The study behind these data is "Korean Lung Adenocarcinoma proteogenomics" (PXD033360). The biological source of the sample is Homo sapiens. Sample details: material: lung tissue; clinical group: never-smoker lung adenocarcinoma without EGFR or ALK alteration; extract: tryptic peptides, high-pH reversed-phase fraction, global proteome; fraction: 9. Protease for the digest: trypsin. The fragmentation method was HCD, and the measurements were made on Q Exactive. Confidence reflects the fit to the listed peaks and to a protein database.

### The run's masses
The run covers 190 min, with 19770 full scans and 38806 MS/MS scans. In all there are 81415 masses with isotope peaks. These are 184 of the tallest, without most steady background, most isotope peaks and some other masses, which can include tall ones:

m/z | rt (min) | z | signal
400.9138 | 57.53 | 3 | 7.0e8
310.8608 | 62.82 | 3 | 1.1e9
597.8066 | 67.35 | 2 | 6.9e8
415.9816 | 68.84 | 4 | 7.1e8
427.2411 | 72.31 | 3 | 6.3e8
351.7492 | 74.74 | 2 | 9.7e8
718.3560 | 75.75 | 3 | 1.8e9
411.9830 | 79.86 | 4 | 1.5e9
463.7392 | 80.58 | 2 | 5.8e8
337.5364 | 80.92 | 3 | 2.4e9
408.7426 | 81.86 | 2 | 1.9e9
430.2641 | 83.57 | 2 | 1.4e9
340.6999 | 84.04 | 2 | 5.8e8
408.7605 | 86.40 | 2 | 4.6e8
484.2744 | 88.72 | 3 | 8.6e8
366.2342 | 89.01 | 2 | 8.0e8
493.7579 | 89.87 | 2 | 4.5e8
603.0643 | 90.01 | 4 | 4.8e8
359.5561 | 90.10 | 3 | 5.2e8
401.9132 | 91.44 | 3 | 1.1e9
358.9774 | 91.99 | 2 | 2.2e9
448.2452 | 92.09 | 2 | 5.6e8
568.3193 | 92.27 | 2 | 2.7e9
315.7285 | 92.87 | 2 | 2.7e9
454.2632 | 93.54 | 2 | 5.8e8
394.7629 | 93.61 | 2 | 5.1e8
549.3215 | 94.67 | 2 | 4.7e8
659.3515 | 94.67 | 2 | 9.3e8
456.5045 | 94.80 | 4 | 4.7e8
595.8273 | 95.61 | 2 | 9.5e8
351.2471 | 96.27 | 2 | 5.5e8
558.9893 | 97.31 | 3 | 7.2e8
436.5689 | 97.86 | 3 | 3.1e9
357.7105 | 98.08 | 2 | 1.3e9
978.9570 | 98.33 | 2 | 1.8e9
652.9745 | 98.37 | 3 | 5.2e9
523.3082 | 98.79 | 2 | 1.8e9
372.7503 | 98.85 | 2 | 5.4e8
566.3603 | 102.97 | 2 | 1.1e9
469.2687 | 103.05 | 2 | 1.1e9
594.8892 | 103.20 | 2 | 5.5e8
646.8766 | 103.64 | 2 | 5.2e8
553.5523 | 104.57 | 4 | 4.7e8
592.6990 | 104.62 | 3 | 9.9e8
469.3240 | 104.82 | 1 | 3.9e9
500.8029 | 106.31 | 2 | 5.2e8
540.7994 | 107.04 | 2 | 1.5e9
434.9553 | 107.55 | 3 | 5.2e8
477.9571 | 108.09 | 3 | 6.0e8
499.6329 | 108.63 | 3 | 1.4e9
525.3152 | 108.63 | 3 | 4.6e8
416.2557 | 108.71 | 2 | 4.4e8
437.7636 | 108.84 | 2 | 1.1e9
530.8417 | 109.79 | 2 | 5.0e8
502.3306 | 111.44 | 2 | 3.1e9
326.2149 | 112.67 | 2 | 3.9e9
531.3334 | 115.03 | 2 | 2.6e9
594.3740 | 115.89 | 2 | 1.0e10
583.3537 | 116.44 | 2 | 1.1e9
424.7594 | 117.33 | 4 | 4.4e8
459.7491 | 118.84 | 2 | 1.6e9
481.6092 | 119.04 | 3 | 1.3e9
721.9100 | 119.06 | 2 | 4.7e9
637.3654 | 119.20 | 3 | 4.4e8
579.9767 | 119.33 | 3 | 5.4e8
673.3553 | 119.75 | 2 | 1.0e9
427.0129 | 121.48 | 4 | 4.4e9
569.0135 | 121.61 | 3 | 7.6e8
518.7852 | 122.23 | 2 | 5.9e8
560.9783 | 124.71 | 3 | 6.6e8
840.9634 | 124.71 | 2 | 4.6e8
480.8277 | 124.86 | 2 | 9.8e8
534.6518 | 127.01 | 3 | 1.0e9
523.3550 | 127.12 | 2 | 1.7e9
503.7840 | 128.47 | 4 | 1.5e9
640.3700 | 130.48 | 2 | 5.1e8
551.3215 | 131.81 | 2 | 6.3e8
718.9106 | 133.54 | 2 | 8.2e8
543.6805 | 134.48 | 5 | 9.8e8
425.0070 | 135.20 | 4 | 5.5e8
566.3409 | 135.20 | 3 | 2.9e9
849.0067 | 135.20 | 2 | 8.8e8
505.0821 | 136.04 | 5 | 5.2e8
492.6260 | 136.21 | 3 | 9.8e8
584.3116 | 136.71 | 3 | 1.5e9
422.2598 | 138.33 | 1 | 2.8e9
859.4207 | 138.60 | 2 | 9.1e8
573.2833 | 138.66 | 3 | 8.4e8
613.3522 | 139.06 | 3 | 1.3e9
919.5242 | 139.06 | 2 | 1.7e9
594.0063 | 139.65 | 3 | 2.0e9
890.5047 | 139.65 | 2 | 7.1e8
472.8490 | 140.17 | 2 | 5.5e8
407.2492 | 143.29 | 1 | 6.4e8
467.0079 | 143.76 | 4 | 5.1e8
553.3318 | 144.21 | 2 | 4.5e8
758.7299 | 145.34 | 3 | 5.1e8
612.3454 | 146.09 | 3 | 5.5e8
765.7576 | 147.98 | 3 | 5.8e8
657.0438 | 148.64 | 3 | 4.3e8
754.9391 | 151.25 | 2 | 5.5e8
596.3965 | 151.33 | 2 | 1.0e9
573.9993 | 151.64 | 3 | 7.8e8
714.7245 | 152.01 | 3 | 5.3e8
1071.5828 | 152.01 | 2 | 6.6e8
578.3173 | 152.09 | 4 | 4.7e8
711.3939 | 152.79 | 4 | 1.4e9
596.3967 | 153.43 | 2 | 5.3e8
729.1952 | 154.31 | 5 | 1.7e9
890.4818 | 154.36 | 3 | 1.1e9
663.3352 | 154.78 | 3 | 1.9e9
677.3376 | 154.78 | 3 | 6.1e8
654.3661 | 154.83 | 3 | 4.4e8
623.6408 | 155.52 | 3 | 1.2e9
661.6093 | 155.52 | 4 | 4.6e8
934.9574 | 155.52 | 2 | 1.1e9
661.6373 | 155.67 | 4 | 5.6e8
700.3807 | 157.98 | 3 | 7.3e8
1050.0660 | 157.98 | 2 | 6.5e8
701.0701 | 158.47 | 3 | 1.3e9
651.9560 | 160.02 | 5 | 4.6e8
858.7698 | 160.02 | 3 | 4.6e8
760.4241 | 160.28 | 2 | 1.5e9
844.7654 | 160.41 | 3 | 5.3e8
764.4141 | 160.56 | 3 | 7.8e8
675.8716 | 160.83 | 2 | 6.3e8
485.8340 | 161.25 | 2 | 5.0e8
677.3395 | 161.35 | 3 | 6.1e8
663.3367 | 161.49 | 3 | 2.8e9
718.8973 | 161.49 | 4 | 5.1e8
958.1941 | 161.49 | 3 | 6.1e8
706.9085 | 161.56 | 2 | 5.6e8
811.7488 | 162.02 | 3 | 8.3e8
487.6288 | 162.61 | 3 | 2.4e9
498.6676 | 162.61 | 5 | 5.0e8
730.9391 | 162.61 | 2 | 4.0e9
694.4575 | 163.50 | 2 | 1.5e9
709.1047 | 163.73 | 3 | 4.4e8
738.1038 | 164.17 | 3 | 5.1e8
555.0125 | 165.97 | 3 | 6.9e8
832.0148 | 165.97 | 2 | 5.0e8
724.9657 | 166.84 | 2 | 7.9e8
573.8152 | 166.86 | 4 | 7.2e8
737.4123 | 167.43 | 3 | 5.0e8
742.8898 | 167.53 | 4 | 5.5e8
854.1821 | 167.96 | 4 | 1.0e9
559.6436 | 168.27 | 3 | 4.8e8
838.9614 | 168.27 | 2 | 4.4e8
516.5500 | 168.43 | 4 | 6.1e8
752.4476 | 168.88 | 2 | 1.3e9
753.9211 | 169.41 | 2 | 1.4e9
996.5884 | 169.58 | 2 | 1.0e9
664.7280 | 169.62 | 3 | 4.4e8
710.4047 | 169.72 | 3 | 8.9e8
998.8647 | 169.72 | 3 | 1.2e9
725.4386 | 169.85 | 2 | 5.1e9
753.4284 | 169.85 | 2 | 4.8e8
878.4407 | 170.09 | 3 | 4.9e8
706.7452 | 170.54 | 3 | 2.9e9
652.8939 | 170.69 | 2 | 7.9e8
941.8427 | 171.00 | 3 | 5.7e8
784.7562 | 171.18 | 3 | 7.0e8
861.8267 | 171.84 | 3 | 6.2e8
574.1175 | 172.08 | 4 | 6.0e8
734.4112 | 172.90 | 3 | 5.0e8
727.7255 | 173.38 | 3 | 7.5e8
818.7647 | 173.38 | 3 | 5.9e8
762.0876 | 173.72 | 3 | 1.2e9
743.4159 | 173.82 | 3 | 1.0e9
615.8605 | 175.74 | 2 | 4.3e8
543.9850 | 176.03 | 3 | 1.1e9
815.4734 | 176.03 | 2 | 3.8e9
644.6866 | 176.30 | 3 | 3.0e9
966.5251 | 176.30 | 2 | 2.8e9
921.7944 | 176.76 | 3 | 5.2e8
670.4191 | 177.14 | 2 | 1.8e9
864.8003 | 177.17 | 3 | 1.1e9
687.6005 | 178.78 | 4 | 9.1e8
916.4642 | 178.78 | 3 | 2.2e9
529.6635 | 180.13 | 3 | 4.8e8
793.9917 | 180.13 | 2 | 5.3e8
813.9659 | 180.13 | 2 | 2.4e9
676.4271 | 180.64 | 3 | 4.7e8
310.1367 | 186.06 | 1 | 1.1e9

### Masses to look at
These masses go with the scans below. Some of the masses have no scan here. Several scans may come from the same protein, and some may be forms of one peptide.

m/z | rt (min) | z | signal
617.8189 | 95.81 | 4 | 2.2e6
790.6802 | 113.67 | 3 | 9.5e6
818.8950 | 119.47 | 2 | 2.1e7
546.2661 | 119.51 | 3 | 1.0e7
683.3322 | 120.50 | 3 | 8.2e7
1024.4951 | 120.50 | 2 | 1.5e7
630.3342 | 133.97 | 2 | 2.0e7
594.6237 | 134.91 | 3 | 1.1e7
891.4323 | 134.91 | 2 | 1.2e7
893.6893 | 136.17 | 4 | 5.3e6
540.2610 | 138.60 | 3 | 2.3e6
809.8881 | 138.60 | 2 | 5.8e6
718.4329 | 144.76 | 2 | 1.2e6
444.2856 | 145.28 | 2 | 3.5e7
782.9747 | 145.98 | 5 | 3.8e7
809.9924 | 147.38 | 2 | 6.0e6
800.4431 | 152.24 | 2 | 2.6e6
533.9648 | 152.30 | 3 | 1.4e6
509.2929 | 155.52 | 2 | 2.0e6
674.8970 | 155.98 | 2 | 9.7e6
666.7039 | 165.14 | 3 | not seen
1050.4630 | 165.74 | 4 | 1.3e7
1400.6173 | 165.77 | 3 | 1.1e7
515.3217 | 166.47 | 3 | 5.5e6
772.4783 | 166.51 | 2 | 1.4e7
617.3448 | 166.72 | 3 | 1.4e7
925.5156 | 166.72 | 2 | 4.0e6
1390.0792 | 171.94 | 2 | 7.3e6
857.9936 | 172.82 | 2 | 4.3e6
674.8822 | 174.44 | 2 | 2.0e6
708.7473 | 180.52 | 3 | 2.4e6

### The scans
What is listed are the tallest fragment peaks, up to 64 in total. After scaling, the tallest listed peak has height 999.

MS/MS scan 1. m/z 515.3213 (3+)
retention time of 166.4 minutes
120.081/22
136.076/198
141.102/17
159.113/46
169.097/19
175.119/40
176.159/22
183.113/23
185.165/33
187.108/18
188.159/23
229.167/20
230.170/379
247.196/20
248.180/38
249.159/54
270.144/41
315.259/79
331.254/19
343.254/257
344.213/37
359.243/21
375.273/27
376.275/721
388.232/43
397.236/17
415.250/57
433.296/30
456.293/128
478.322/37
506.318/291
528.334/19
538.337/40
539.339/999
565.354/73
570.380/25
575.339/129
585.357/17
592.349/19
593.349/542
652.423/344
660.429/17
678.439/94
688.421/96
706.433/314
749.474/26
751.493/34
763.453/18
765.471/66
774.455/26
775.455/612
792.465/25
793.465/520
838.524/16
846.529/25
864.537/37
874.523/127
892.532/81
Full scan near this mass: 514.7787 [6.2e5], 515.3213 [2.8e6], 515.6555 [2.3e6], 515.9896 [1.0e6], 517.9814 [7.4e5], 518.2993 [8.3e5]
What it could be:
- [TMT6plex]-LYSLSVLYK[TMT6plex] (high)
Protein: Synaptobrevin homolog YKT6 (YKT6, O15498)
Fragment ions:
539.34 → y2
376.28 → y1
775.46 → b5-H2O
593.35 → b3
793.47 → b5
230.17 → intact tag
652.42 → y3
706.43 → b4
506.32 → b2
343.25 → b1
136.08 → imm(Y)
575.34 → b3-H2O
874.52 → b6-H2O
688.42 → b4-H2O
678.44 → a4
892.53 → b6
315.26 → a1
565.35 → a3
765.47 → a5
159.11 → int. SV-CO
478.32 → a2
864.54 → a6
751.49 → y4
592.35 → y8-H2O^2+
169.10 → int. SV-H2O
187.11 → int. SV
838.52 → y5

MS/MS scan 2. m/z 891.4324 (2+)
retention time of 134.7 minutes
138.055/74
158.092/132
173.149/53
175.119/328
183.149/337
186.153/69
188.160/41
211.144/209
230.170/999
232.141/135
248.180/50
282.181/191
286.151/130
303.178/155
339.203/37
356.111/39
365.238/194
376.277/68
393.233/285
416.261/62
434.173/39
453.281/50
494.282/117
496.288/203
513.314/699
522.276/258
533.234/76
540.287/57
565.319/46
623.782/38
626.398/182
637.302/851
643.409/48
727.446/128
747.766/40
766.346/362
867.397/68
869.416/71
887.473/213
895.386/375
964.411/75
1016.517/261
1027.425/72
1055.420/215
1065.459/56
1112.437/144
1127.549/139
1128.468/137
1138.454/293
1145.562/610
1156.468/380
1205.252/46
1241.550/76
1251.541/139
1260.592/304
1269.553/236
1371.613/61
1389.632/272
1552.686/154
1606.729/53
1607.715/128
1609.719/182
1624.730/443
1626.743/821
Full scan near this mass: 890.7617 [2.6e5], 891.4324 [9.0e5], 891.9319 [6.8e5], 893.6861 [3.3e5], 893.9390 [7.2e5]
What it could be:
- [TMT6plex]-YEDEEC[Carbamidomethyl]TLPIAGR (high)
Protein: Fibrillin-1 (FBN1, P35555)
Fragment ions:
230.17 → intact tag
637.30 → b3
513.31 → y5
1145.56 → y10
1156.47 → b7
895.39 → b5
766.35 → b4
183.15 → int. LP-CO
175.12 → y1
1260.59 → y11
1138.45 → b7-H2O
393.23 → b1
1389.63 → y12
1016.52 → y9
522.28 → b2
1269.55 → b8
1055.42 → b6
887.47 → y8
211.14 → int. LP
496.29 → y5-NH3
365.24 → a1
282.18 → int. PIA
626.40 → y6
303.18 → y3
1127.55 → y10-H2O
1251.54 → b8-H2O
1128.47 → a7
232.14 → y2
158.09 → y1-NH3
286.15 → y3-NH3
727.45 → y7
494.28 → a2
1241.55 → a8
1027.43 → a6
867.40 → a5
416.26 → y4
1371.61 → y12-H2O
339.20 → int. PIAG

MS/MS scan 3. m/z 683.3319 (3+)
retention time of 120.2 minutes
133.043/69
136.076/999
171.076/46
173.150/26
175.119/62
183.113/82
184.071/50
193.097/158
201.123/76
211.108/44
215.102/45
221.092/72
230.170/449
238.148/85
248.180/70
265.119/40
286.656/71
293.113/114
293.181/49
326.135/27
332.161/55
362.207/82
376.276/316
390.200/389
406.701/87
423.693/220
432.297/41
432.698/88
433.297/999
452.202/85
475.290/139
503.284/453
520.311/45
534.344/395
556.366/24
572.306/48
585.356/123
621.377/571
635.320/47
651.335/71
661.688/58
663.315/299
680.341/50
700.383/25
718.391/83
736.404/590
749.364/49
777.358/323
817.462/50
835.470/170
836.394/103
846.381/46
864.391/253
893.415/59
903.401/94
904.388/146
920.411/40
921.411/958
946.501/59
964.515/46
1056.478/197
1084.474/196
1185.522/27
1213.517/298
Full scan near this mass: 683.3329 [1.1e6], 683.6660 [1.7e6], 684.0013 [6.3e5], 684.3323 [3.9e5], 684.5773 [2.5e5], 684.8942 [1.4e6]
What it could be:
- [TMT6plex]-C[Carbamidomethyl]IC[Carbamidomethyl]NSGYEVDSTGK[TMT6plex] (high)
Protein: Fibrillin-1 (FBN1, P35555)
Fragment ions:
433.30 → y2
136.08 → imm(Y)
921.41 → b6
736.40 → y5
621.38 → y4
503.28 → b2
230.17 → intact tag
534.34 → y3
390.20 → b1
777.36 → b4
376.28 → y1
663.32 → b3
1213.52 → b8
864.39 → b5
1056.48 → a7
1084.47 → b7
835.47 → y6
193.10 → int. GY-CO
904.39 → b6-NH3
475.29 → a2
293.11 → int. YE
836.39 → a5
903.40 → b6-H2O
718.39 → y5-H2O
362.21 → a1
221.09 → int. GY
133.04 → imm(C(cam))
946.50 → y7-H2O
893.42 → a6
817.46 → y6-H2O
749.36 → a4
635.32 → a3
846.38 → b5-H2O
964.52 → y7
215.10 → int. VD
265.12 → int. YE-CO
1185.52 → a8

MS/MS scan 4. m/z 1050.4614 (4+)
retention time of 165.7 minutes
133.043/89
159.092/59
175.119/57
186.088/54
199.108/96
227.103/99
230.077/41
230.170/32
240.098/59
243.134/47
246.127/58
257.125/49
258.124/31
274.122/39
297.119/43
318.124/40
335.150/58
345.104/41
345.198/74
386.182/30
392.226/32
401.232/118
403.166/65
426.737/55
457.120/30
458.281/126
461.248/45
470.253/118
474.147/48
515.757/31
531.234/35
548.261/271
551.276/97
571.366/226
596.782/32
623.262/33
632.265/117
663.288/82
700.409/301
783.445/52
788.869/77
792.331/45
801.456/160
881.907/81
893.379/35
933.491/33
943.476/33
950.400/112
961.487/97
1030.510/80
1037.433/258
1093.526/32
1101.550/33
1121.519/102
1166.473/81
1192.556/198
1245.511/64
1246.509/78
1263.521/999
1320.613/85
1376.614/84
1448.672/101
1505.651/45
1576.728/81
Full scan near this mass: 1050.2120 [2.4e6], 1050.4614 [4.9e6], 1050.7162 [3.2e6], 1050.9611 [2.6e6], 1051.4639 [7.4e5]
What it could be:
- [TMT6plex]-DLIETC[Carbamidomethyl]C[Carbamidomethyl]AAGQQWAIDNDEC[Carbamidomethyl]LEIPESGTEDNVC[Carbamidomethyl]R at M+1 (medium)
- [TMT6plex]-DLIETC[Carbamidomethyl]C[Carbamidomethyl]AAGQQWAIDN[Deamidated]DEC[Carbamidomethyl]LEIPESGTEDNVC[Carbamidomethyl]R (very low)
The extra dalton could be deamidation or an isotope peak.
Protein: Fibulin-2 (FBLN2, P98095)
Fragment ions (first sequence):
1263.52 → y11
700.41 → b4
548.26 → y4
1037.43 → y9
571.37 → b3
1192.56 → b8
801.46 → b5
458.28 → b2
632.27 → y11^2+
950.40 → y8
1121.52 → b7
1448.67 → b11
227.10 → int. PE
961.49 → b6
199.11 → int. PE-CO
133.04 → imm(C(cam))
1320.61 → b10
1376.61 → y12
663.29 → y5
1166.47 → y10
1576.73 → b12
1246.51 → y11-NH3
345.20 → b1
403.17 → int. EC[Carbamidomethyl]L
1245.51 → y11-H2O
159.09 → imm(W)
335.15 → y2
246.13 → int. C[Carbamidomethyl]L-CO
175.12 → y1
186.09 → int. GQ
783.45 → b5-H2O
257.13 → int. QQ
474.15 → int. DNDE
243.13 → int. IE
1505.65 → y13
792.33 → y6
345.10 → int. DND
230.08 → int. DN
318.12 → y2-NH3
274.12 → int. C[Carbamidomethyl]L
893.38 → y7
531.23 → y4-NH3
623.26 → y11-H2O^2+
943.48 → b6-H2O
933.49 → a6
1093.53 → a7
230.17 → intact tag
258.12 → int. WA
386.18 → int. QWA

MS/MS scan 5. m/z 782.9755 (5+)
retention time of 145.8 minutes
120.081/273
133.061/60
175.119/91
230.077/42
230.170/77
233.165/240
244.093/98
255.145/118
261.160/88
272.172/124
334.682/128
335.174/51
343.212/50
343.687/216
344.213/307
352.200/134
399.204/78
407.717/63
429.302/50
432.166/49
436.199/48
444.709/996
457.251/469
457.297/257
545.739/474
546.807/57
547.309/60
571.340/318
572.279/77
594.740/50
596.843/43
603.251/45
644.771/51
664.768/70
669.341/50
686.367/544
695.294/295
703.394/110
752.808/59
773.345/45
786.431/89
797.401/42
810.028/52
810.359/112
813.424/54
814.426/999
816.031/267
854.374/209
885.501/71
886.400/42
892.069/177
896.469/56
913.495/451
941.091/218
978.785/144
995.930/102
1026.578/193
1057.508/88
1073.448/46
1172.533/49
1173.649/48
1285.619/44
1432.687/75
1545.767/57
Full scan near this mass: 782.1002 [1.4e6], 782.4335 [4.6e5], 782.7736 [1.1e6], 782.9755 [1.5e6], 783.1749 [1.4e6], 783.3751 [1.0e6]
What it could be:
- [TMT6plex]-NLNDQVLFIDQGNRPLFEDM[Oxidation]TDSDC[Carbamidomethyl]RDNAPR (fairly high)
Protein: Interleukin-18 (IL18, Q14116)
Fragment ions:
814.43 → b5
444.71 → y7^2+
686.37 → b4
545.74 → y9^2+
457.25 → y4
913.50 → b6
571.34 → b3
344.21 → b1
120.08 → imm(F)
457.30 → b2
233.17 → int. LF-CO
1026.58 → b7
272.17 → y2
255.15 → y2-NH3
244.09 → int. DQ
175.12 → y1
786.43 → a5
261.16 → int. LF
572.28 → y5
230.17 → intact tag
885.50 → a6
896.47 → b6-NH3
644.77 → y11-H2O^2+
343.21 → y3
669.34 → b4-NH3
429.30 → a2
594.74 → y10-NH3^2+
432.17 → int. DC[Carbamidomethyl]R
1173.65 → b8
436.20 → y7-NH3^2+
1073.45 → y9-NH3
603.25 → y10^2+
797.40 → b5-NH3
230.08 → int. ND

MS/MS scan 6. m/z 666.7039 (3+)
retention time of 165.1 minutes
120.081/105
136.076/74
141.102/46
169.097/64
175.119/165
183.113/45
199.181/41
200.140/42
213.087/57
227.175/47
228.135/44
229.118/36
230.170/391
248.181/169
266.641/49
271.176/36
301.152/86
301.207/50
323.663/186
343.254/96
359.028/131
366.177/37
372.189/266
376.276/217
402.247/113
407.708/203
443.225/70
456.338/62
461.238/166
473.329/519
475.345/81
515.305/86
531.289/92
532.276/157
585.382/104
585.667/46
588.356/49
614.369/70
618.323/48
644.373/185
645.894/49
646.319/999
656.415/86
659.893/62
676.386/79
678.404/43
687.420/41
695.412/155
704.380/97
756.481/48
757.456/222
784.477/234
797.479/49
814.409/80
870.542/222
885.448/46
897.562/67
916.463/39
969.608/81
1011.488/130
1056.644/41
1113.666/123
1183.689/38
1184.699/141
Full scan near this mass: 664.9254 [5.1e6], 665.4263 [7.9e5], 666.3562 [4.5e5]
What it could be:
- [TMT6plex]-AC[Carbamidomethyl]ANPAAGSVILLENLR (high)
Protein: Phosphoglycerate kinase 1 (PGK1, P00558)
Fragment ions:
646.32 → b4
230.17 → intact tag
757.46 → y6
870.54 → y7
644.37 → y5
461.24 → b2
175.12 → y1
532.28 → b3
1184.70 → y11
1011.49 → b9-H2O
1113.67 → y10
402.25 → y3
531.29 → y4
969.61 → y8
814.41 → b6
443.23 → b2-H2O
169.10 → int. PA
301.21 → b1
618.32 → a4
227.18 → int. IL
141.10 → int. PA-CO
885.45 → b7
228.14 → int. NL
200.14 → int. NL-CO
199.18 → int. IL-CO
1056.64 → y9
271.18 → y2-NH3

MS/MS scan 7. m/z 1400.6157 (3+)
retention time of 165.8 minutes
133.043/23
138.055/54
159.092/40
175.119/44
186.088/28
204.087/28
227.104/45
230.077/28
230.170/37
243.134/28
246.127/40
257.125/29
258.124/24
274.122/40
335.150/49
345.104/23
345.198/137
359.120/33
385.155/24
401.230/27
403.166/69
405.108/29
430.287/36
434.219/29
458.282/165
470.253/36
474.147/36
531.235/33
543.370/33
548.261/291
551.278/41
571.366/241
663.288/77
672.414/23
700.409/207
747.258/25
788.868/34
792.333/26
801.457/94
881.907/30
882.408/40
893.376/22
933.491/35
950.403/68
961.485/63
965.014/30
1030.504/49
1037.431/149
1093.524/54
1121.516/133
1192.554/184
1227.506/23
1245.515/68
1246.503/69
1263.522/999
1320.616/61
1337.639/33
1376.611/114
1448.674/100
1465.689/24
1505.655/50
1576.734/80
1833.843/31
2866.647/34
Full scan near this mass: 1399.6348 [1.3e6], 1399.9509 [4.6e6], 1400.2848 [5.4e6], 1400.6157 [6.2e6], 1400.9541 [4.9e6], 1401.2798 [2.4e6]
What it could be:
- [TMT6plex]-DLIETC[Carbamidomethyl]C[Carbamidomethyl]AAGQQWAIDNDEC[Carbamidomethyl]LEIPESGTEDNVC[Carbamidomethyl]R at M+2 (fairly high)
- [TMT6plex]-DLIETC[Carbamidomethyl]C[Carbamidomethyl]AAGQQWAIDN[Deamidated]DEC[Carbamidomethyl]LEIPESGTEDNVC[Carbamidomethyl]R at M+1 (very low)
The extra dalton could be deamidation or an isotope peak.
Protein: Fibulin-2 (FBLN2, P98095)
Fragment ions (first sequence):
1263.52 → y11
548.26 → y4
571.37 → b3
700.41 → b4
1192.55 → b8
458.28 → b2
1037.43 → y9
345.20 → b1
1121.52 → b7
1376.61 → y12
1448.67 → b11
801.46 → b5
1576.73 → b12
663.29 → y5
1246.50 → y11-NH3
403.17 → int. EC[Carbamidomethyl]L
1245.52 → y11-H2O
950.40 → y8
961.49 → b6
1320.62 → b10
1093.52 → a7
1505.66 → y13
335.15 → y2
227.10 → int. PE
175.12 → y1
246.13 → int. C[Carbamidomethyl]L-CO
274.12 → int. C[Carbamidomethyl]L
159.09 → imm(W)
230.17 → intact tag
430.29 → a2
474.15 → int. DNDE
933.49 → a6
359.12 → int. NDE
531.24 → y4-NH3
543.37 → a3
1833.84 → b14
405.11 → int. DEC[Carbamidomethyl]
257.13 → int. QQ
434.22 → y3
186.09 → int. GQ
243.13 → int. IE
230.08 → int. DN
792.33 → y6
385.16 → int. EC[Carbamidomethyl]L-H2O
258.12 → int. WA
345.10 → int. DND
672.41 → a4
133.04 → imm(C(cam))
893.38 → y7

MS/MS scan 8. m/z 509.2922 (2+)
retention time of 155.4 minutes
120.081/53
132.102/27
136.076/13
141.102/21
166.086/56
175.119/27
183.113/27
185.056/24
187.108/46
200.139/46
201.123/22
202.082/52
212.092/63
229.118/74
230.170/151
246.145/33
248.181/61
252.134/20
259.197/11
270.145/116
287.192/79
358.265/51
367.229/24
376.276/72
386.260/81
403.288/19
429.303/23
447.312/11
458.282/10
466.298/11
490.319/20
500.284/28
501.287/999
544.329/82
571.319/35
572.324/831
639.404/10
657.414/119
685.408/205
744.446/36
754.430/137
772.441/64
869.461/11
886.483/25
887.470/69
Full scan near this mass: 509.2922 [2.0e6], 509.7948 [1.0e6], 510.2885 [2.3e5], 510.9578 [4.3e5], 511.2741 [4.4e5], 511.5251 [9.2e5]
What it could be:
- [TMT6plex]-GVDALSNI (high)
Protein: Phosphoglycerate kinase 1 (PGK1, P00558)
Fragment ions:
501.29 → b3
572.32 → b4
685.41 → b5
230.17 → intact tag
754.43 → b6-H2O
657.41 → a5
544.33 → a4
386.26 → b2
287.19 → b1
229.12 → y2-NH3
772.44 → b6
202.08 → int. SN
358.27 → a2
744.45 → a6
246.15 → y2
500.28 → precursor-H2O^2+
132.10 → y1
183.11 → int. LS-H2O
886.48 → b7
201.12 → int. LS
869.46 → b7-NH3
259.20 → a1

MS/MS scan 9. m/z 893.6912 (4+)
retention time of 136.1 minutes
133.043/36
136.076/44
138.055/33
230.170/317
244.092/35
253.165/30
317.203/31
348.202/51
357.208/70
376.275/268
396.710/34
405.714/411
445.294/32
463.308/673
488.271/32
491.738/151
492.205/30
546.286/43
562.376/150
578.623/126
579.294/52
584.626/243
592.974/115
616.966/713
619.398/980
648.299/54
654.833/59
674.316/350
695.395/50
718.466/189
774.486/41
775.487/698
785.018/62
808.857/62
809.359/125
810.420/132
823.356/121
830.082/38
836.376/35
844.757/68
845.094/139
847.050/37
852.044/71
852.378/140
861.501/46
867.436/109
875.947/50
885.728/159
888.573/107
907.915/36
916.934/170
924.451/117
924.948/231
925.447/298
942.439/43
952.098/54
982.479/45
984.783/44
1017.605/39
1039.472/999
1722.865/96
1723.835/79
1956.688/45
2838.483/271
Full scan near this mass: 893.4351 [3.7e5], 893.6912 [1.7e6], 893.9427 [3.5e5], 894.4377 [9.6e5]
What it could be:
- [TMT6plex]-SGNC[Carbamidomethyl]YLDIRPRGDN[Deamidated]GDTAC[Carbamidomethyl]SNEIGVGVSK[TMT6plex] at M+1 (fairly high)
Protein: Fibrillin-1 (FBN1, P35555)
Fragment ions:
1039.47 → b7
619.40 → y4
616.97 → b14^3+
775.49 → y6
463.31 → y2
674.32 → b16^3+
230.17 → intact tag
925.45 → b14^2+ iso1
376.28 → y1
924.95 → b14^2+
718.47 → y5
562.38 → y3
852.38 → b21^3+ iso1
845.09 → y22^3+ iso1
578.62 → b13^3+
924.45 → b6
867.44 → b13^2+
888.57 → y7
1722.87 → y15
852.04 → b21^3+
844.76 → y22^3+
785.02 → b19^3+
654.83 → b9^2+
648.30 → b4
984.78 → b25^3+
136.08 → imm(Y)
1017.61 → y8
133.04 → imm(C(cam))
244.09 → int. NE
445.29 → y2-H2O
488.27 → b3
317.20 → b1

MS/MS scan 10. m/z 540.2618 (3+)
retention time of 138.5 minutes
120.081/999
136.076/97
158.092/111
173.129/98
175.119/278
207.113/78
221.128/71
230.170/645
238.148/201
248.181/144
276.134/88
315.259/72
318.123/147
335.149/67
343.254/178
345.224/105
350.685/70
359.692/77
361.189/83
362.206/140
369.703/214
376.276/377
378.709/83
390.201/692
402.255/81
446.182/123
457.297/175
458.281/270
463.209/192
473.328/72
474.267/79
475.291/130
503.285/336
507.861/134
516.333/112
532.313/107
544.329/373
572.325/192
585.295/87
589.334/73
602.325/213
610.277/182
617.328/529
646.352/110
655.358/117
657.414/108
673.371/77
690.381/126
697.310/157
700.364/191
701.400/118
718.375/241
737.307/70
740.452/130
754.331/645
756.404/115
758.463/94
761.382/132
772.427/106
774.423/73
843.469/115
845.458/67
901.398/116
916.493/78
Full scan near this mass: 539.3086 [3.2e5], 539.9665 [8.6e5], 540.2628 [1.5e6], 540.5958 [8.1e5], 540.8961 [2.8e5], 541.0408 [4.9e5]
What it could be:
- [TMT6plex]-C[Carbamidomethyl]INTFGSFQC[Carbamidomethyl]R (high)
Protein: Fibrillin-1 (FBN1, P35555)
Fragment ions:
120.08 → imm(F)
390.20 → b1
230.17 → intact tag
754.33 → y6
617.33 → b3
503.29 → b2
175.12 → y1
718.38 → b4
463.21 → y3
700.36 → b4-H2O
610.28 → y4
697.31 → y5
318.12 → y2-NH3
362.21 → a1
475.29 → a2
690.38 → a4
446.18 → y3-NH3
901.40 → y7
158.09 → y1-NH3
276.13 → int. FQ
589.33 → a3
737.31 → y6-NH3
335.15 → y2

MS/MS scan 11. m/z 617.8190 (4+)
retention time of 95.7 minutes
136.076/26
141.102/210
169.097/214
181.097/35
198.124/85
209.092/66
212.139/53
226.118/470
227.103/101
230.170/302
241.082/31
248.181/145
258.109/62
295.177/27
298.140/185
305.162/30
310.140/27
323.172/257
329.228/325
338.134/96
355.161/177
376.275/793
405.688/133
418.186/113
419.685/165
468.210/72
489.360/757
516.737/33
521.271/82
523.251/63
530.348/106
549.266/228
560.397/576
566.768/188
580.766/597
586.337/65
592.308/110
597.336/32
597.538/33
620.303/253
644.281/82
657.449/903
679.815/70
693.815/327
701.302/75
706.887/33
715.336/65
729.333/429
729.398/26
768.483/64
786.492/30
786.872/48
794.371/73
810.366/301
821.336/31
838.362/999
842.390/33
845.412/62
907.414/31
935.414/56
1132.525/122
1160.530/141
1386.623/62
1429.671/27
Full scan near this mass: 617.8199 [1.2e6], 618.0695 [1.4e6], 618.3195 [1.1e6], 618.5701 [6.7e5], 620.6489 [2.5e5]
What it could be:
- TC[Carbamidomethyl]RPEGHPPQPEAPQEPALK[TMT6plex] (high)
Protein: Fibulin-2 (FBLN2, P98095)
Fragment ions:
838.36 → b7
657.45 → y4
376.28 → y1
489.36 → y2
580.77 → b10^2+
560.40 → y3
226.12 → int. PQ
729.33 → b13^2+
693.82 → b12^2+
329.23 → y4^2+
230.17 → intact tag
810.37 → a7
323.17 → int. PPQ
620.30 → int. PPQPEA
549.27 → int. PPQPE
169.10 → int. AP
141.10 → int. AP-CO
298.14 → int. PEA
355.16 → int. QPE
419.69 → b7^2+
1160.53 → b10
1132.53 → a10
418.19 → b3
227.10 → int. PE
198.12 → int. PQ-CO
644.28 → b5
701.30 → b6
468.21 → b8^2+
209.09 → int. PE-H2O
768.48 → y5-H2O
523.25 → int. PQPEA
1386.62 → b12
258.11 → int. QE
935.41 → b8
516.74 → b9^2+
597.34 → y9-H2O^2+
907.41 → a8
821.34 → b7-NH3
786.49 → y5

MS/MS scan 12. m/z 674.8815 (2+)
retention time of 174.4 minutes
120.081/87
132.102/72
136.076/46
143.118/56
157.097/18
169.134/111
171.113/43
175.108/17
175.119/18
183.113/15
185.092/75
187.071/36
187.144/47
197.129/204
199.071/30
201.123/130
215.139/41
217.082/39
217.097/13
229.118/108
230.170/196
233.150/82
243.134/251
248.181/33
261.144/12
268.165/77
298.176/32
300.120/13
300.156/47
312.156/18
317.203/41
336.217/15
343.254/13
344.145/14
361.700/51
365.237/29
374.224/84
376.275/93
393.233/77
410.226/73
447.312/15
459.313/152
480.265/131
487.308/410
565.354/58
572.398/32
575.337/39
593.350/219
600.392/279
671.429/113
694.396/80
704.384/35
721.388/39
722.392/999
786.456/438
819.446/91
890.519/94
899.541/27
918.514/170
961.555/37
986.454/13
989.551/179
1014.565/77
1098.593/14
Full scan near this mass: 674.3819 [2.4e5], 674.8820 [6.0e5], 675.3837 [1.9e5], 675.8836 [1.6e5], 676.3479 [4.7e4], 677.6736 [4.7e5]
What it could be:
- [TMT6plex]-YSLEPVAVEL (high)
Protein: Phosphoglycerate kinase 1 (PGK1, P00558)
Fragment ions:
722.39 → b4
243.13 → y2-H2O
593.35 → b3
230.17 → intact tag
989.55 → b7
918.51 → b6
480.27 → b2
890.52 → a6
819.45 → b5
694.40 → a4
268.17 → int. PVA
393.23 → b1
132.10 → y1
565.35 → a3
300.16 → int. AVE
136.08 → imm(Y)
575.34 → b3-H2O
961.56 → a7
704.38 → b4-H2O
365.24 → a1
261.14 → y2

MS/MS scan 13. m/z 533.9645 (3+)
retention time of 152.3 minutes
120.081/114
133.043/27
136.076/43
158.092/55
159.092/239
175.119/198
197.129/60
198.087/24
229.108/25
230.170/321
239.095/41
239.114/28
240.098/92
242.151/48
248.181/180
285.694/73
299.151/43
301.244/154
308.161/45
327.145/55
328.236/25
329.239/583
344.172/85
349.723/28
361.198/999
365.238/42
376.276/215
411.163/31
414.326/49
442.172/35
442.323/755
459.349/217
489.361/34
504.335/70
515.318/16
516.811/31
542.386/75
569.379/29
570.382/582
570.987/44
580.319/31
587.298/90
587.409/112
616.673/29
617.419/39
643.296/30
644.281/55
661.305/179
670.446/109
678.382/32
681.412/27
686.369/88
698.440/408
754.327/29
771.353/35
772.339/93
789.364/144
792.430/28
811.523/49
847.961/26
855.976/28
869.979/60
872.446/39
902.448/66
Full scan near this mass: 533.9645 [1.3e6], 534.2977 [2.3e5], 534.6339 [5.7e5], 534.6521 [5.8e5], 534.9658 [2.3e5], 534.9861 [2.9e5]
What it could be:
- [TMT6plex]-VLQQLQQGDWR (high)
Protein: BMP-2-inducible protein kinase (BMP2K, Q9NSY1)
Fragment ions:
361.20 → y2
442.32 → b2
329.24 → b1
570.38 → b3
698.44 → b4
230.17 → intact tag
159.09 → imm(W)
175.12 → y1
661.31 → y5
301.24 → a1
789.36 → y6
670.45 → a4
772.34 → y6-NH3
344.17 → y2-NH3
542.39 → a3
902.45 → y7
158.09 → y1-NH3
644.28 → y5-NH3
414.33 → a2
811.52 → b5
242.15 → int. LQ
771.35 → y6-H2O
643.30 → y5-H2O
681.41 → b4-NH3

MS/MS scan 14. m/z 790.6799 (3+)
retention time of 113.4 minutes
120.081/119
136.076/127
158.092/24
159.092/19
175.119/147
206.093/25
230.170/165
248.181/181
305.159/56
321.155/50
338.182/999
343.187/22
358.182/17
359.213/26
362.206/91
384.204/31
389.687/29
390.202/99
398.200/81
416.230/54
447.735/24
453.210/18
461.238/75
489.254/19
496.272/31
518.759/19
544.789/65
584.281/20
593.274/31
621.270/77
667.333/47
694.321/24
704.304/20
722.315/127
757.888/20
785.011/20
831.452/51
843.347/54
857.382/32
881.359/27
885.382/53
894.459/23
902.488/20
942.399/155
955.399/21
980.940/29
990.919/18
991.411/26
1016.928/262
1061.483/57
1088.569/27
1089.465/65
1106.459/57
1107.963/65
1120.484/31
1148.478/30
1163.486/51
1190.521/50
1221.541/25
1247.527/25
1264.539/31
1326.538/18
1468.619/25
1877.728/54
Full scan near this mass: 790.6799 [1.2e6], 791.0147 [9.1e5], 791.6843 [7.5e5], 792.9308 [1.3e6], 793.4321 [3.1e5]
What it could be:
- [TMT6plex]-C[Carbamidomethyl]AC[Carbamidomethyl]TYGFTGPQC[Carbamidomethyl]ERDYR (high)
Protein: Fibrillin-1 (FBN1, P35555)
Fragment ions:
338.18 → y2
1016.93 → b15^2+
230.17 → intact tag
942.40 → b6
175.12 → y1
136.08 → imm(Y)
722.32 → b4
120.08 → imm(F)
390.20 → b1
362.21 → a1
621.27 → b3
461.24 → b2
1089.47 → b7
1106.46 → y8-NH3
305.16 → y4^2+
885.38 → b5
1163.49 → y9-NH3
321.16 → y2-NH3
1190.52 → b8
857.38 → a5
1264.54 → y10-NH3
593.27 → a3
881.36 → y6-NH3
1247.53 → b9
1468.62 → y12-NH3
694.32 → a4
158.09 → y1-NH3
955.40 → y15^2+
704.30 → b4-H2O
785.01 → precursor-NH3^3+
453.21 → y3
990.92 → y16^2+

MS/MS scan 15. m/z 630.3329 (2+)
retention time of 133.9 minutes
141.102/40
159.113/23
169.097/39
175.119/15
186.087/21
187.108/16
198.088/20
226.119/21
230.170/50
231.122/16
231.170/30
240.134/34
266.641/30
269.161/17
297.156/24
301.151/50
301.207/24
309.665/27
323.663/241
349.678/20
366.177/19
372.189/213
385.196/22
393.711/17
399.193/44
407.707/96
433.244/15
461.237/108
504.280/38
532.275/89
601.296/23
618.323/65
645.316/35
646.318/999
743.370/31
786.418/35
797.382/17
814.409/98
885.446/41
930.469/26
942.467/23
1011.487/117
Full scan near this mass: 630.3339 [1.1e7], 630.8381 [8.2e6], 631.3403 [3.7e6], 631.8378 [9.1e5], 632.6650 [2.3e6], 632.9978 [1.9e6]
Against scan 6, the neutral mass is about 738.44 Da lighter. The peaks in common include that scan's b1, b2, b3, b4, b6 and b7. Shifted by that mass: scan 6's y8 to 231.17 (y2 here).
What it could be:
- [TMT6plex]-AC[Carbamidomethyl]ANPAAGSVI (high)
Protein: Phosphoglycerate kinase 1 (PGK1, P00558)
Fragment ions:
646.32 → b4
1011.49 → b9-H2O
461.24 → b2
814.41 → b6
532.28 → b3
618.32 → a4
230.17 → intact tag
885.45 → b7
141.10 → int. PA-CO
169.10 → int. PA
504.28 → a3
786.42 → a6
240.13 → int. PAA
743.37 → b5
231.17 → y2
297.16 → int. PAAG
301.21 → b1
159.11 → int. SV-CO
942.47 → b8
186.09 → int. AN
797.38 → b6-NH3
187.11 → int. SV
433.24 → a2

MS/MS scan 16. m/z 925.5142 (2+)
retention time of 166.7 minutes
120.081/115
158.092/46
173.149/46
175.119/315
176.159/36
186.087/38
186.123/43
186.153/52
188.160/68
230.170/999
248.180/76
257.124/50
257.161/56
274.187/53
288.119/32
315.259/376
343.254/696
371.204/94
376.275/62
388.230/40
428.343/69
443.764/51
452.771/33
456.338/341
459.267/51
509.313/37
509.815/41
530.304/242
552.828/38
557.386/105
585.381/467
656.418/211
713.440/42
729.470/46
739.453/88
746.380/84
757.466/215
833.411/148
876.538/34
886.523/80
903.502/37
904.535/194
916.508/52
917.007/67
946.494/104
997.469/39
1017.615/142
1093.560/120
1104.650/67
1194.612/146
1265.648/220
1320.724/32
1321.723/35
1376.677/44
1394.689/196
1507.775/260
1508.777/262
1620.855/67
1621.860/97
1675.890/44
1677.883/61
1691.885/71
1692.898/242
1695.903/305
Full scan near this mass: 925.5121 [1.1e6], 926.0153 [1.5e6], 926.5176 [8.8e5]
What it could be:
- [TMT6plex]-LLEATFLSSEAANVR (high)
Protein: Tumor necrosis factor alpha-induced protein 2 (TNFAIP2, Q03169)
Fragment ions:
230.17 → intact tag
343.25 → b1
585.38 → b3
315.26 → a1
456.34 → b2
175.12 → y1
1508.78 → y14 iso1
1507.78 → y14
530.30 → y5
1265.65 → y12
757.47 → b5
656.42 → b4
1394.69 → y13
904.54 → b6
833.41 → y8
1194.61 → y11
1017.62 → b7
1093.56 → y10
120.08 → imm(F)
557.39 → a3
946.49 → y9
371.20 → y3-NH3
739.45 → b5-H2O
746.38 → y7
886.52 → b6-H2O
428.34 → a2
917.01 → precursor-NH3^2+
1104.65 → b8
257.16 → y2-NH3
274.19 → y2
916.51 → precursor-H2O^2+
459.27 → y4
257.12 → int. AAN
729.47 → a5
158.09 → y1-NH3
1376.68 → y13-H2O
388.23 → y3
186.09 → int. AN
1321.72 → b10 iso1
876.54 → a6
288.12 → int. SEA
1320.72 → b10

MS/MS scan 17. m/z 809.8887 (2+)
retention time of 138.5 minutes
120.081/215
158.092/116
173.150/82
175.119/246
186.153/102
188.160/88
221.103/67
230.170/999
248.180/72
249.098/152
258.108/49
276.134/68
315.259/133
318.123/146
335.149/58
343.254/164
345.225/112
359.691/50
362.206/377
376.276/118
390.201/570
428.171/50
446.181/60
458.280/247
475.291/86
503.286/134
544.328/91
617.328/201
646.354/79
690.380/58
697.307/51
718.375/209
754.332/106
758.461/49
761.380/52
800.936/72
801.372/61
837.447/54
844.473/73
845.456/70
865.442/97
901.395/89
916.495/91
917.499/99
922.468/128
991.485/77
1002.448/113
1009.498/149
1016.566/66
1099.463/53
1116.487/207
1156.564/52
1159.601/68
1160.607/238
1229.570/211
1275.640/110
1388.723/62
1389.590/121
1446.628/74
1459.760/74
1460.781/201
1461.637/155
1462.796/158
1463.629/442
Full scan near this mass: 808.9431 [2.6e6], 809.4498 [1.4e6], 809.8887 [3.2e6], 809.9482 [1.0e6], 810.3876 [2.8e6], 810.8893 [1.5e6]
Same neutral mass as scan 10, in a different charge state and at about the same time. The peaks in common include that scan's b2, b3, b4, y1, y2, y5, y6 and y7.
What it could be:
- [TMT6plex]-C[Carbamidomethyl]INTFGSFQC[Carbamidomethyl]R (high)
Protein: Fibrillin-1 (FBN1, P35555)
Fragment ions:
230.17 → intact tag
390.20 → b1
362.21 → a1
175.12 → y1
120.08 → imm(F)
1229.57 → y10
718.38 → b4
1116.49 → y9
617.33 → b3
1009.50 → b7
318.12 → y2-NH3
503.29 → b2
922.47 → b6
158.09 → y1-NH3
1002.45 → y8
754.33 → y6
865.44 → b5
901.40 → y7
475.29 → a2
991.49 → b7-H2O
276.13 → int. FQ
801.37 → precursor-NH3^2+
446.18 → y3-NH3
335.15 → y2
690.38 → a4
837.45 → a5
1099.46 → y9-NH3
1156.56 → b8
697.31 → y5

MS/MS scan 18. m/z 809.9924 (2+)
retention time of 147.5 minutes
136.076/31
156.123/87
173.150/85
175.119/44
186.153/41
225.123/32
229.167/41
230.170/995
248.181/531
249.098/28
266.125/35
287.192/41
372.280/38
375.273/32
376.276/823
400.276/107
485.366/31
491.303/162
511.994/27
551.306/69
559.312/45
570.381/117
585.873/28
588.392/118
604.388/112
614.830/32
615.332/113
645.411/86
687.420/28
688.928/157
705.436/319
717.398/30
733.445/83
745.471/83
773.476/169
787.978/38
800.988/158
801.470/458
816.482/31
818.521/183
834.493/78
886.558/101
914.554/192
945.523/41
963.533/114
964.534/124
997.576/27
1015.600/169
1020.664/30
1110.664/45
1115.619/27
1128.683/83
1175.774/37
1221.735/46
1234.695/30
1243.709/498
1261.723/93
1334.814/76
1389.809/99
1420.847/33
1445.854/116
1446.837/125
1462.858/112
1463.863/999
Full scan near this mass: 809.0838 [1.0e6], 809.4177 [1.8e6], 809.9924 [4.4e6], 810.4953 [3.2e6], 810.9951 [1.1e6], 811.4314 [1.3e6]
What it could be:
- [Acetyl]-SLSNK[TMT6plex]LTLDK[TMT6plex] (high)
Protein: Phosphoglycerate kinase 1 (PGK1, P00558)
Fragment ions:
230.17 → intact tag
376.28 → y1
1243.71 → b9
801.47 → b5
705.44 → y4
914.55 → b6
818.52 → y5
1015.60 → b7
773.48 → a5
491.30 → y2
800.99 → precursor-H2O^2+
688.93 → y8^2+
588.39 → y6^2+
604.39 → y3
886.56 → a6
645.41 → y7^2+
1128.68 → b8
745.47 → y9^2+
1110.66 → b8-H2O
1175.77 → y6
225.12 → b2-H2O
687.42 → y4-H2O
997.58 → b7-H2O

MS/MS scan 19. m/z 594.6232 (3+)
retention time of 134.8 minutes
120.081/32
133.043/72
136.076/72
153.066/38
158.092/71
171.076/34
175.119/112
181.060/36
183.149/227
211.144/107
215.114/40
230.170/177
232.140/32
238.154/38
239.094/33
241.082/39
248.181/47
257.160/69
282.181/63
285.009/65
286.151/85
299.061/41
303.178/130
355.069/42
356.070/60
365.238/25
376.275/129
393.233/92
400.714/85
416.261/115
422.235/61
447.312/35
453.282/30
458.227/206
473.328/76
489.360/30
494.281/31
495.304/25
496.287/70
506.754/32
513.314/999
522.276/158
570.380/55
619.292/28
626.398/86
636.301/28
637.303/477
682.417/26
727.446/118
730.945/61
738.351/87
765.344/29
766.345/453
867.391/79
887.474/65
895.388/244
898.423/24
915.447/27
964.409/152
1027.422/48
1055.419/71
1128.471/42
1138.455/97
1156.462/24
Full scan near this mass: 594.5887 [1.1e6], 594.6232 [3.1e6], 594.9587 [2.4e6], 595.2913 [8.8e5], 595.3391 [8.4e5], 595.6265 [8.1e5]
Same neutral mass as scan 2, in a different charge state and at about the same time. Recurring here: scan 2's y1, y2, y3, y4, y5, y6, y7 and y8.
What it could be:
- [TMT6plex]-YEDEEC[Carbamidomethyl]TLPIAGR (high)
Protein: Fibrillin-1 (FBN1, P35555)
Fragment ions:
513.31 → y5
637.30 → b3
766.35 → b4
895.39 → b5
183.15 → int. LP-CO
230.17 → intact tag
522.28 → b2
303.18 → y3
727.45 → y7
416.26 → y4
175.12 → y1
211.14 → int. LP
1138.46 → b7-H2O
393.23 → b1
738.35 → a4
626.40 → y6
286.15 → y3-NH3
867.39 → a5
136.08 → imm(Y)
133.04 → imm(C(cam))
158.09 → y1-NH3
1055.42 → b6
496.29 → y5-NH3
257.16 → y5^2+
887.47 → y8
282.18 → int. PIA
1027.42 → a6
1128.47 → a7
215.11 → y2-NH3
232.14 → y2
494.28 → a2
619.29 → b3-H2O
365.24 → a1
1156.46 → b7

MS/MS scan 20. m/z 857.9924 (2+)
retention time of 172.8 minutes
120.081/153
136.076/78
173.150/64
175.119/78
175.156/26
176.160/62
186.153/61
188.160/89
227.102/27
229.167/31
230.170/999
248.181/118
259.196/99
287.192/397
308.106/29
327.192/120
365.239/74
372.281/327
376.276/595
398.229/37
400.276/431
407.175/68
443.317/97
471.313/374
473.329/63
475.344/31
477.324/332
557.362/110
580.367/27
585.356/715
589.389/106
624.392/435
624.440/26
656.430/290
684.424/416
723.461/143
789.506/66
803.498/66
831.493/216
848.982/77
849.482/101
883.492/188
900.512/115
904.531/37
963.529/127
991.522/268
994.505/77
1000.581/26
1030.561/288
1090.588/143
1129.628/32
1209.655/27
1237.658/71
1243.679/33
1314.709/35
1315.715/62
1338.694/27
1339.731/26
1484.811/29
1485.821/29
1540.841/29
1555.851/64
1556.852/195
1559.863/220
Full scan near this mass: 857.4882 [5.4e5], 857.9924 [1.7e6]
What it could be:
- [TMT6plex]-GLANVFC[Carbamidomethyl]VFTK[TMT6plex] at M+1 (high)
Protein: Tumor necrosis factor alpha-induced protein 2 (TNFAIP2, Q03169)
Fragment ions:
230.17 → intact tag
585.36 → b4
376.28 → y1
624.39 → y3
400.28 → b2
684.42 → b5
287.19 → b1
471.31 → b3
477.32 → y2
372.28 → a2
656.43 → a5
1030.56 → y6
991.52 → b7
831.49 → b6
883.49 → y5
120.08 → imm(F)
723.46 → y4
1090.59 → b8
963.53 → a7
557.36 → a4
849.48 → precursor-NH3^2+ iso1
259.20 → a1
443.32 → a3
848.98 → precursor-NH3^2+
1237.66 → b9
407.18 → int. VFC[Carbamidomethyl]
803.50 → a6
1315.72 → y9 iso1
1314.71 → y9
1243.68 → y8
1129.63 → y7
308.11 → int. FC[Carbamidomethyl]

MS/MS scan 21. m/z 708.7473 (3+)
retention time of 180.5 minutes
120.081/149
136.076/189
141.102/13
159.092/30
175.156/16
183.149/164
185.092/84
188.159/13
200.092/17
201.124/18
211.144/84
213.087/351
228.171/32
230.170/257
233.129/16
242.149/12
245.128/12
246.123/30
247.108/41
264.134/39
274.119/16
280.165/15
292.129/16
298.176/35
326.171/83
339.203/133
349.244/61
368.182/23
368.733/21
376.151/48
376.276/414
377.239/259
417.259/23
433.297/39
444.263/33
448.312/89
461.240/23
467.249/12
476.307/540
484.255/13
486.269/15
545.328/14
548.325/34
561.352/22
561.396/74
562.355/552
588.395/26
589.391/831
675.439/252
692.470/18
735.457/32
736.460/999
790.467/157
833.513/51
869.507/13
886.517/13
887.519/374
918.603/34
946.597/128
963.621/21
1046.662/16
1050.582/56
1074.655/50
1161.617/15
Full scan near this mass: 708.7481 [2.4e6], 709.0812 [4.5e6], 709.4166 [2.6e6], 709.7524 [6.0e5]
What it could be:
- [TMT6plex]-FVIFPIQYPDIWK[TMT6plex] (high)
Protein: Ribonucleoside-diphosphate reductase subunit M2 B (RRM2B, Q7LG56)
Fragment ions:
736.46 → b4
589.39 → b3
562.36 → y2
476.31 → b2
376.28 → y1
887.52 → y5
213.09 → int. PD
377.24 → b1
230.17 → intact tag
675.44 → y3
136.08 → imm(Y)
183.15 → int. PI-CO
790.47 → y4
120.08 → imm(F)
339.20 → int. PIQ
946.60 → b6
448.31 → a2
185.09 → int. PD-CO
211.14 → int. PI
326.17 → int. PDI
561.40 → a3
349.24 → a1
1050.58 → y6
833.51 → b5
1074.66 → b7
376.15 → int. YPD
264.13 → int. QY-CO
918.60 → a6
444.26 → y5^2+
159.09 → imm(W)
292.13 → int. QY
1046.66 → a7
486.27 → int. FPIQ
1161.62 → y7-NH3
545.33 → y2-NH3
869.51 → y5-H2O
242.15 → int. IQ
245.13 → int. FP

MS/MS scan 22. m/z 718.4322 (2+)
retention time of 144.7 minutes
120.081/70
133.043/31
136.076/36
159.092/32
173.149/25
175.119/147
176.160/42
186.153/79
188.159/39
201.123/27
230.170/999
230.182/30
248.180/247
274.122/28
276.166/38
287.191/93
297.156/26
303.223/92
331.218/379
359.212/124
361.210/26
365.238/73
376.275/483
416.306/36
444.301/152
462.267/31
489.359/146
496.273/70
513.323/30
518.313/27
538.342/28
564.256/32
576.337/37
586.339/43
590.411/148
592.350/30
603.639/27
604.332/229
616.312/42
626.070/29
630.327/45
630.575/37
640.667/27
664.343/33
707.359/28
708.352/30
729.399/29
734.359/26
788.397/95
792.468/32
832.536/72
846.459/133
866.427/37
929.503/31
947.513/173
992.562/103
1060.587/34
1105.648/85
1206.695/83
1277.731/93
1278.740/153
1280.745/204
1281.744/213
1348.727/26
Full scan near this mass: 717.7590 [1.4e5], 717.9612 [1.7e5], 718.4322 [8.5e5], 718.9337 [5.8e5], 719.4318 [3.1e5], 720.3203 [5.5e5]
What it could be:
- [TMT6plex]-TIC[Carbamidomethyl]IETIK[TMT6plex] (high)
Protein: Fibrillin-1 (FBN1, P35555)
Fragment ions:
230.17 → intact tag
376.28 → y1
331.22 → b1
604.33 → b3
947.51 → b6
444.30 → b2
590.41 → y3
489.36 → y2
846.46 → b5
992.56 → y6
303.22 → a1
1105.65 → y7
832.54 → y5
576.34 → a3
416.31 → a2
1060.59 → b7
133.04 → imm(C(cam))
929.50 → b6-H2O

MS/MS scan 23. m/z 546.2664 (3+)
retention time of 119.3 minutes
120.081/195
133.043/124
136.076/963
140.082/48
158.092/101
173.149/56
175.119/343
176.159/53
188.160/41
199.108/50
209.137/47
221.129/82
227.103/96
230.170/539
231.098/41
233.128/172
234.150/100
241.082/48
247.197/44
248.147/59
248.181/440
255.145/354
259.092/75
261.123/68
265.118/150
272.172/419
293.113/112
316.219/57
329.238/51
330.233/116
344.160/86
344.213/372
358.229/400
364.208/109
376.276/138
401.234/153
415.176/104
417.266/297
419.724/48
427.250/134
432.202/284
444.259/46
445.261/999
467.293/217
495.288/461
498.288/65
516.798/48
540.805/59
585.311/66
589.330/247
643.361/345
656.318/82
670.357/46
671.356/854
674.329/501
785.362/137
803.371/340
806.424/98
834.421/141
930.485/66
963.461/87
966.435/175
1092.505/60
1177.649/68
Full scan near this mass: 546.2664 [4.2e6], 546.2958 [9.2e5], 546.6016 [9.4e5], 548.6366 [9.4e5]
What it could be:
- [TMT6plex]-NTPEYEELC[Carbamidomethyl]PR (high)
Protein: Fibrillin-1 (FBN1, P35555)
Fragment ions:
445.26 → b2
136.08 → imm(Y)
671.36 → b4
230.17 → intact tag
674.33 → y5
272.17 → y2
344.21 → b1
255.15 → y2-NH3
643.36 → a4
175.12 → y1
803.37 → y6
417.27 → a2
432.20 → y3
966.44 → y7
265.12 → int. EY-CO
834.42 → b5
785.36 → y6-H2O
427.25 → b2-H2O
133.04 → imm(C(cam))
293.11 → int. EY
415.18 → y3-NH3
158.09 → y1-NH3
806.42 → a5
227.10 → int. PE
963.46 → b6
656.32 → y5-H2O
259.09 → int. EE
1092.51 → b7
316.22 → a1
199.11 → int. TP
241.08 → int. EE-H2O
231.10 → int. EE-CO

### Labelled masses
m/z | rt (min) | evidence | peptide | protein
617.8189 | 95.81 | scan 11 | TC[Carbamidomethyl]RPEGHPPQPEAPQEPALK[TMT6plex] | FBLN2
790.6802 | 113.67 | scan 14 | [TMT6plex]-C[Carbamidomethyl]AC[Carbamidomethyl]TYGFTGPQC[Carbamidomethyl]ERDYR | FBN1
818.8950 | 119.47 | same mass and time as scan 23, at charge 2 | [TMT6plex]-NTPEYEELC[Carbamidomethyl]PR | FBN1
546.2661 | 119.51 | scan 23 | [TMT6plex]-NTPEYEELC[Carbamidomethyl]PR | FBN1
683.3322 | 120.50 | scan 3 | [TMT6plex]-C[Carbamidomethyl]IC[Carbamidomethyl]NSGYEVDSTGK[TMT6plex] | FBN1
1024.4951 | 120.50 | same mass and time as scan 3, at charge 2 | [TMT6plex]-C[Carbamidomethyl]IC[Carbamidomethyl]NSGYEVDSTGK[TMT6plex] | FBN1
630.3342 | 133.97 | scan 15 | [TMT6plex]-AC[Carbamidomethyl]ANPAAGSVI | PGK1
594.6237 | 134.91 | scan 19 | [TMT6plex]-YEDEEC[Carbamidomethyl]TLPIAGR | FBN1
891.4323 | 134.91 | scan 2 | [TMT6plex]-YEDEEC[Carbamidomethyl]TLPIAGR | FBN1
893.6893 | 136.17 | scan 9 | [TMT6plex]-SGNC[Carbamidomethyl]YLDIRPRGDN[Deamidated]GDTAC[Carbamidomethyl]SNEIGVGVSK[TMT6plex] at M+1 | FBN1
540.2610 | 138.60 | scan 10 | [TMT6plex]-C[Carbamidomethyl]INTFGSFQC[Carbamidomethyl]R | FBN1
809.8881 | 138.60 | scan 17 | [TMT6plex]-C[Carbamidomethyl]INTFGSFQC[Carbamidomethyl]R | FBN1
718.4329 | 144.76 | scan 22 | [TMT6plex]-TIC[Carbamidomethyl]IETIK[TMT6plex] | FBN1
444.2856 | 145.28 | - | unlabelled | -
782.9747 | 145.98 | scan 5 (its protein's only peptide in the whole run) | [TMT6plex]-NLNDQVLFIDQGNRPLFEDM[Oxidation]TDSDC[Carbamidomethyl]RDNAPR | IL18 (rests on one peptide)
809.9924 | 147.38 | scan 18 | [Acetyl]-SLSNK[TMT6plex]LTLDK[TMT6plex] | PGK1
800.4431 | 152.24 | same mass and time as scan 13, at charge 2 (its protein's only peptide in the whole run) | [TMT6plex]-VLQQLQQGDWR | BMP2K (rests on one peptide)
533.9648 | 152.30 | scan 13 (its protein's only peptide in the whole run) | [TMT6plex]-VLQQLQQGDWR | BMP2K (rests on one peptide)
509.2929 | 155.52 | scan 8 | [TMT6plex]-GVDALSNI | PGK1
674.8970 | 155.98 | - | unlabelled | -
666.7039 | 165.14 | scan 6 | [TMT6plex]-AC[Carbamidomethyl]ANPAAGSVILLENLR | PGK1
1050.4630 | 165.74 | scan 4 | [TMT6plex]-DLIETC[Carbamidomethyl]C[Carbamidomethyl]AAGQQWAIDNDEC[Carbamidomethyl]LEIPESGTEDNVC[Carbamidomethyl]R at M+1 (uncertain) | FBLN2
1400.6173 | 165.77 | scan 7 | [TMT6plex]-DLIETC[Carbamidomethyl]C[Carbamidomethyl]AAGQQWAIDNDEC[Carbamidomethyl]LEIPESGTEDNVC[Carbamidomethyl]R at M+2 | FBLN2
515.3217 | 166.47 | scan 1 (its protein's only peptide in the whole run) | [TMT6plex]-LYSLSVLYK[TMT6plex] | YKT6 (rests on one peptide)
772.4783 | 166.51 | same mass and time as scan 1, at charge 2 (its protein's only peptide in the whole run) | [TMT6plex]-LYSLSVLYK[TMT6plex] | YKT6 (rests on one peptide)
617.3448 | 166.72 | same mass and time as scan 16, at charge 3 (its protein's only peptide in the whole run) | [TMT6plex]-LLEATFLSSEAANVR | TNFAIP2 (rests on one peptide)
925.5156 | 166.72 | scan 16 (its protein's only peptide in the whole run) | [TMT6plex]-LLEATFLSSEAANVR | TNFAIP2 (rests on one peptide)
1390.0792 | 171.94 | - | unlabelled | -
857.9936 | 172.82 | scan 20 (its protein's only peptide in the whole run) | [TMT6plex]-GLANVFC[Carbamidomethyl]VFTK[TMT6plex] at M+1 | TNFAIP2 (rests on one peptide)
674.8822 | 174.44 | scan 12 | [TMT6plex]-YSLEPVAVEL | PGK1
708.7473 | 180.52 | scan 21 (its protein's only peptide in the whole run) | [TMT6plex]-FVIFPIQYPDIWK[TMT6plex] | RRM2B (rests on one peptide)

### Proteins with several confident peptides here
- Scans 2, 3, 9, 10, 14, 17, 19, 22 and 23: 7 peptides of Fibrillin-1 (FBN1, P35555). These scans cover residues 166-182, 748-761, 843-850, 962-974, 1000-1010, 1531-1559 and 1622-1632 of its 2871 residues.
- Scans 4, 7 and 11: 2 peptides of Fibulin-2 (FBLN2, P98095). These scans cover residues 440-473 and 643-662 of its 1184 residues.
- Scans 6, 8, 12, 15 and 18: 5 peptides of Phosphoglycerate kinase 1 (PGK1, P00558). These scans cover residues 2-11, 76-85, 107-123 and 410-417 of its 417 residues.
- Scans 16 and 20: 2 peptides of Tumor necrosis factor alpha-induced protein 2 (TNFAIP2, Q03169). These scans cover residues 39-49 and 315-329 of its 654 residues.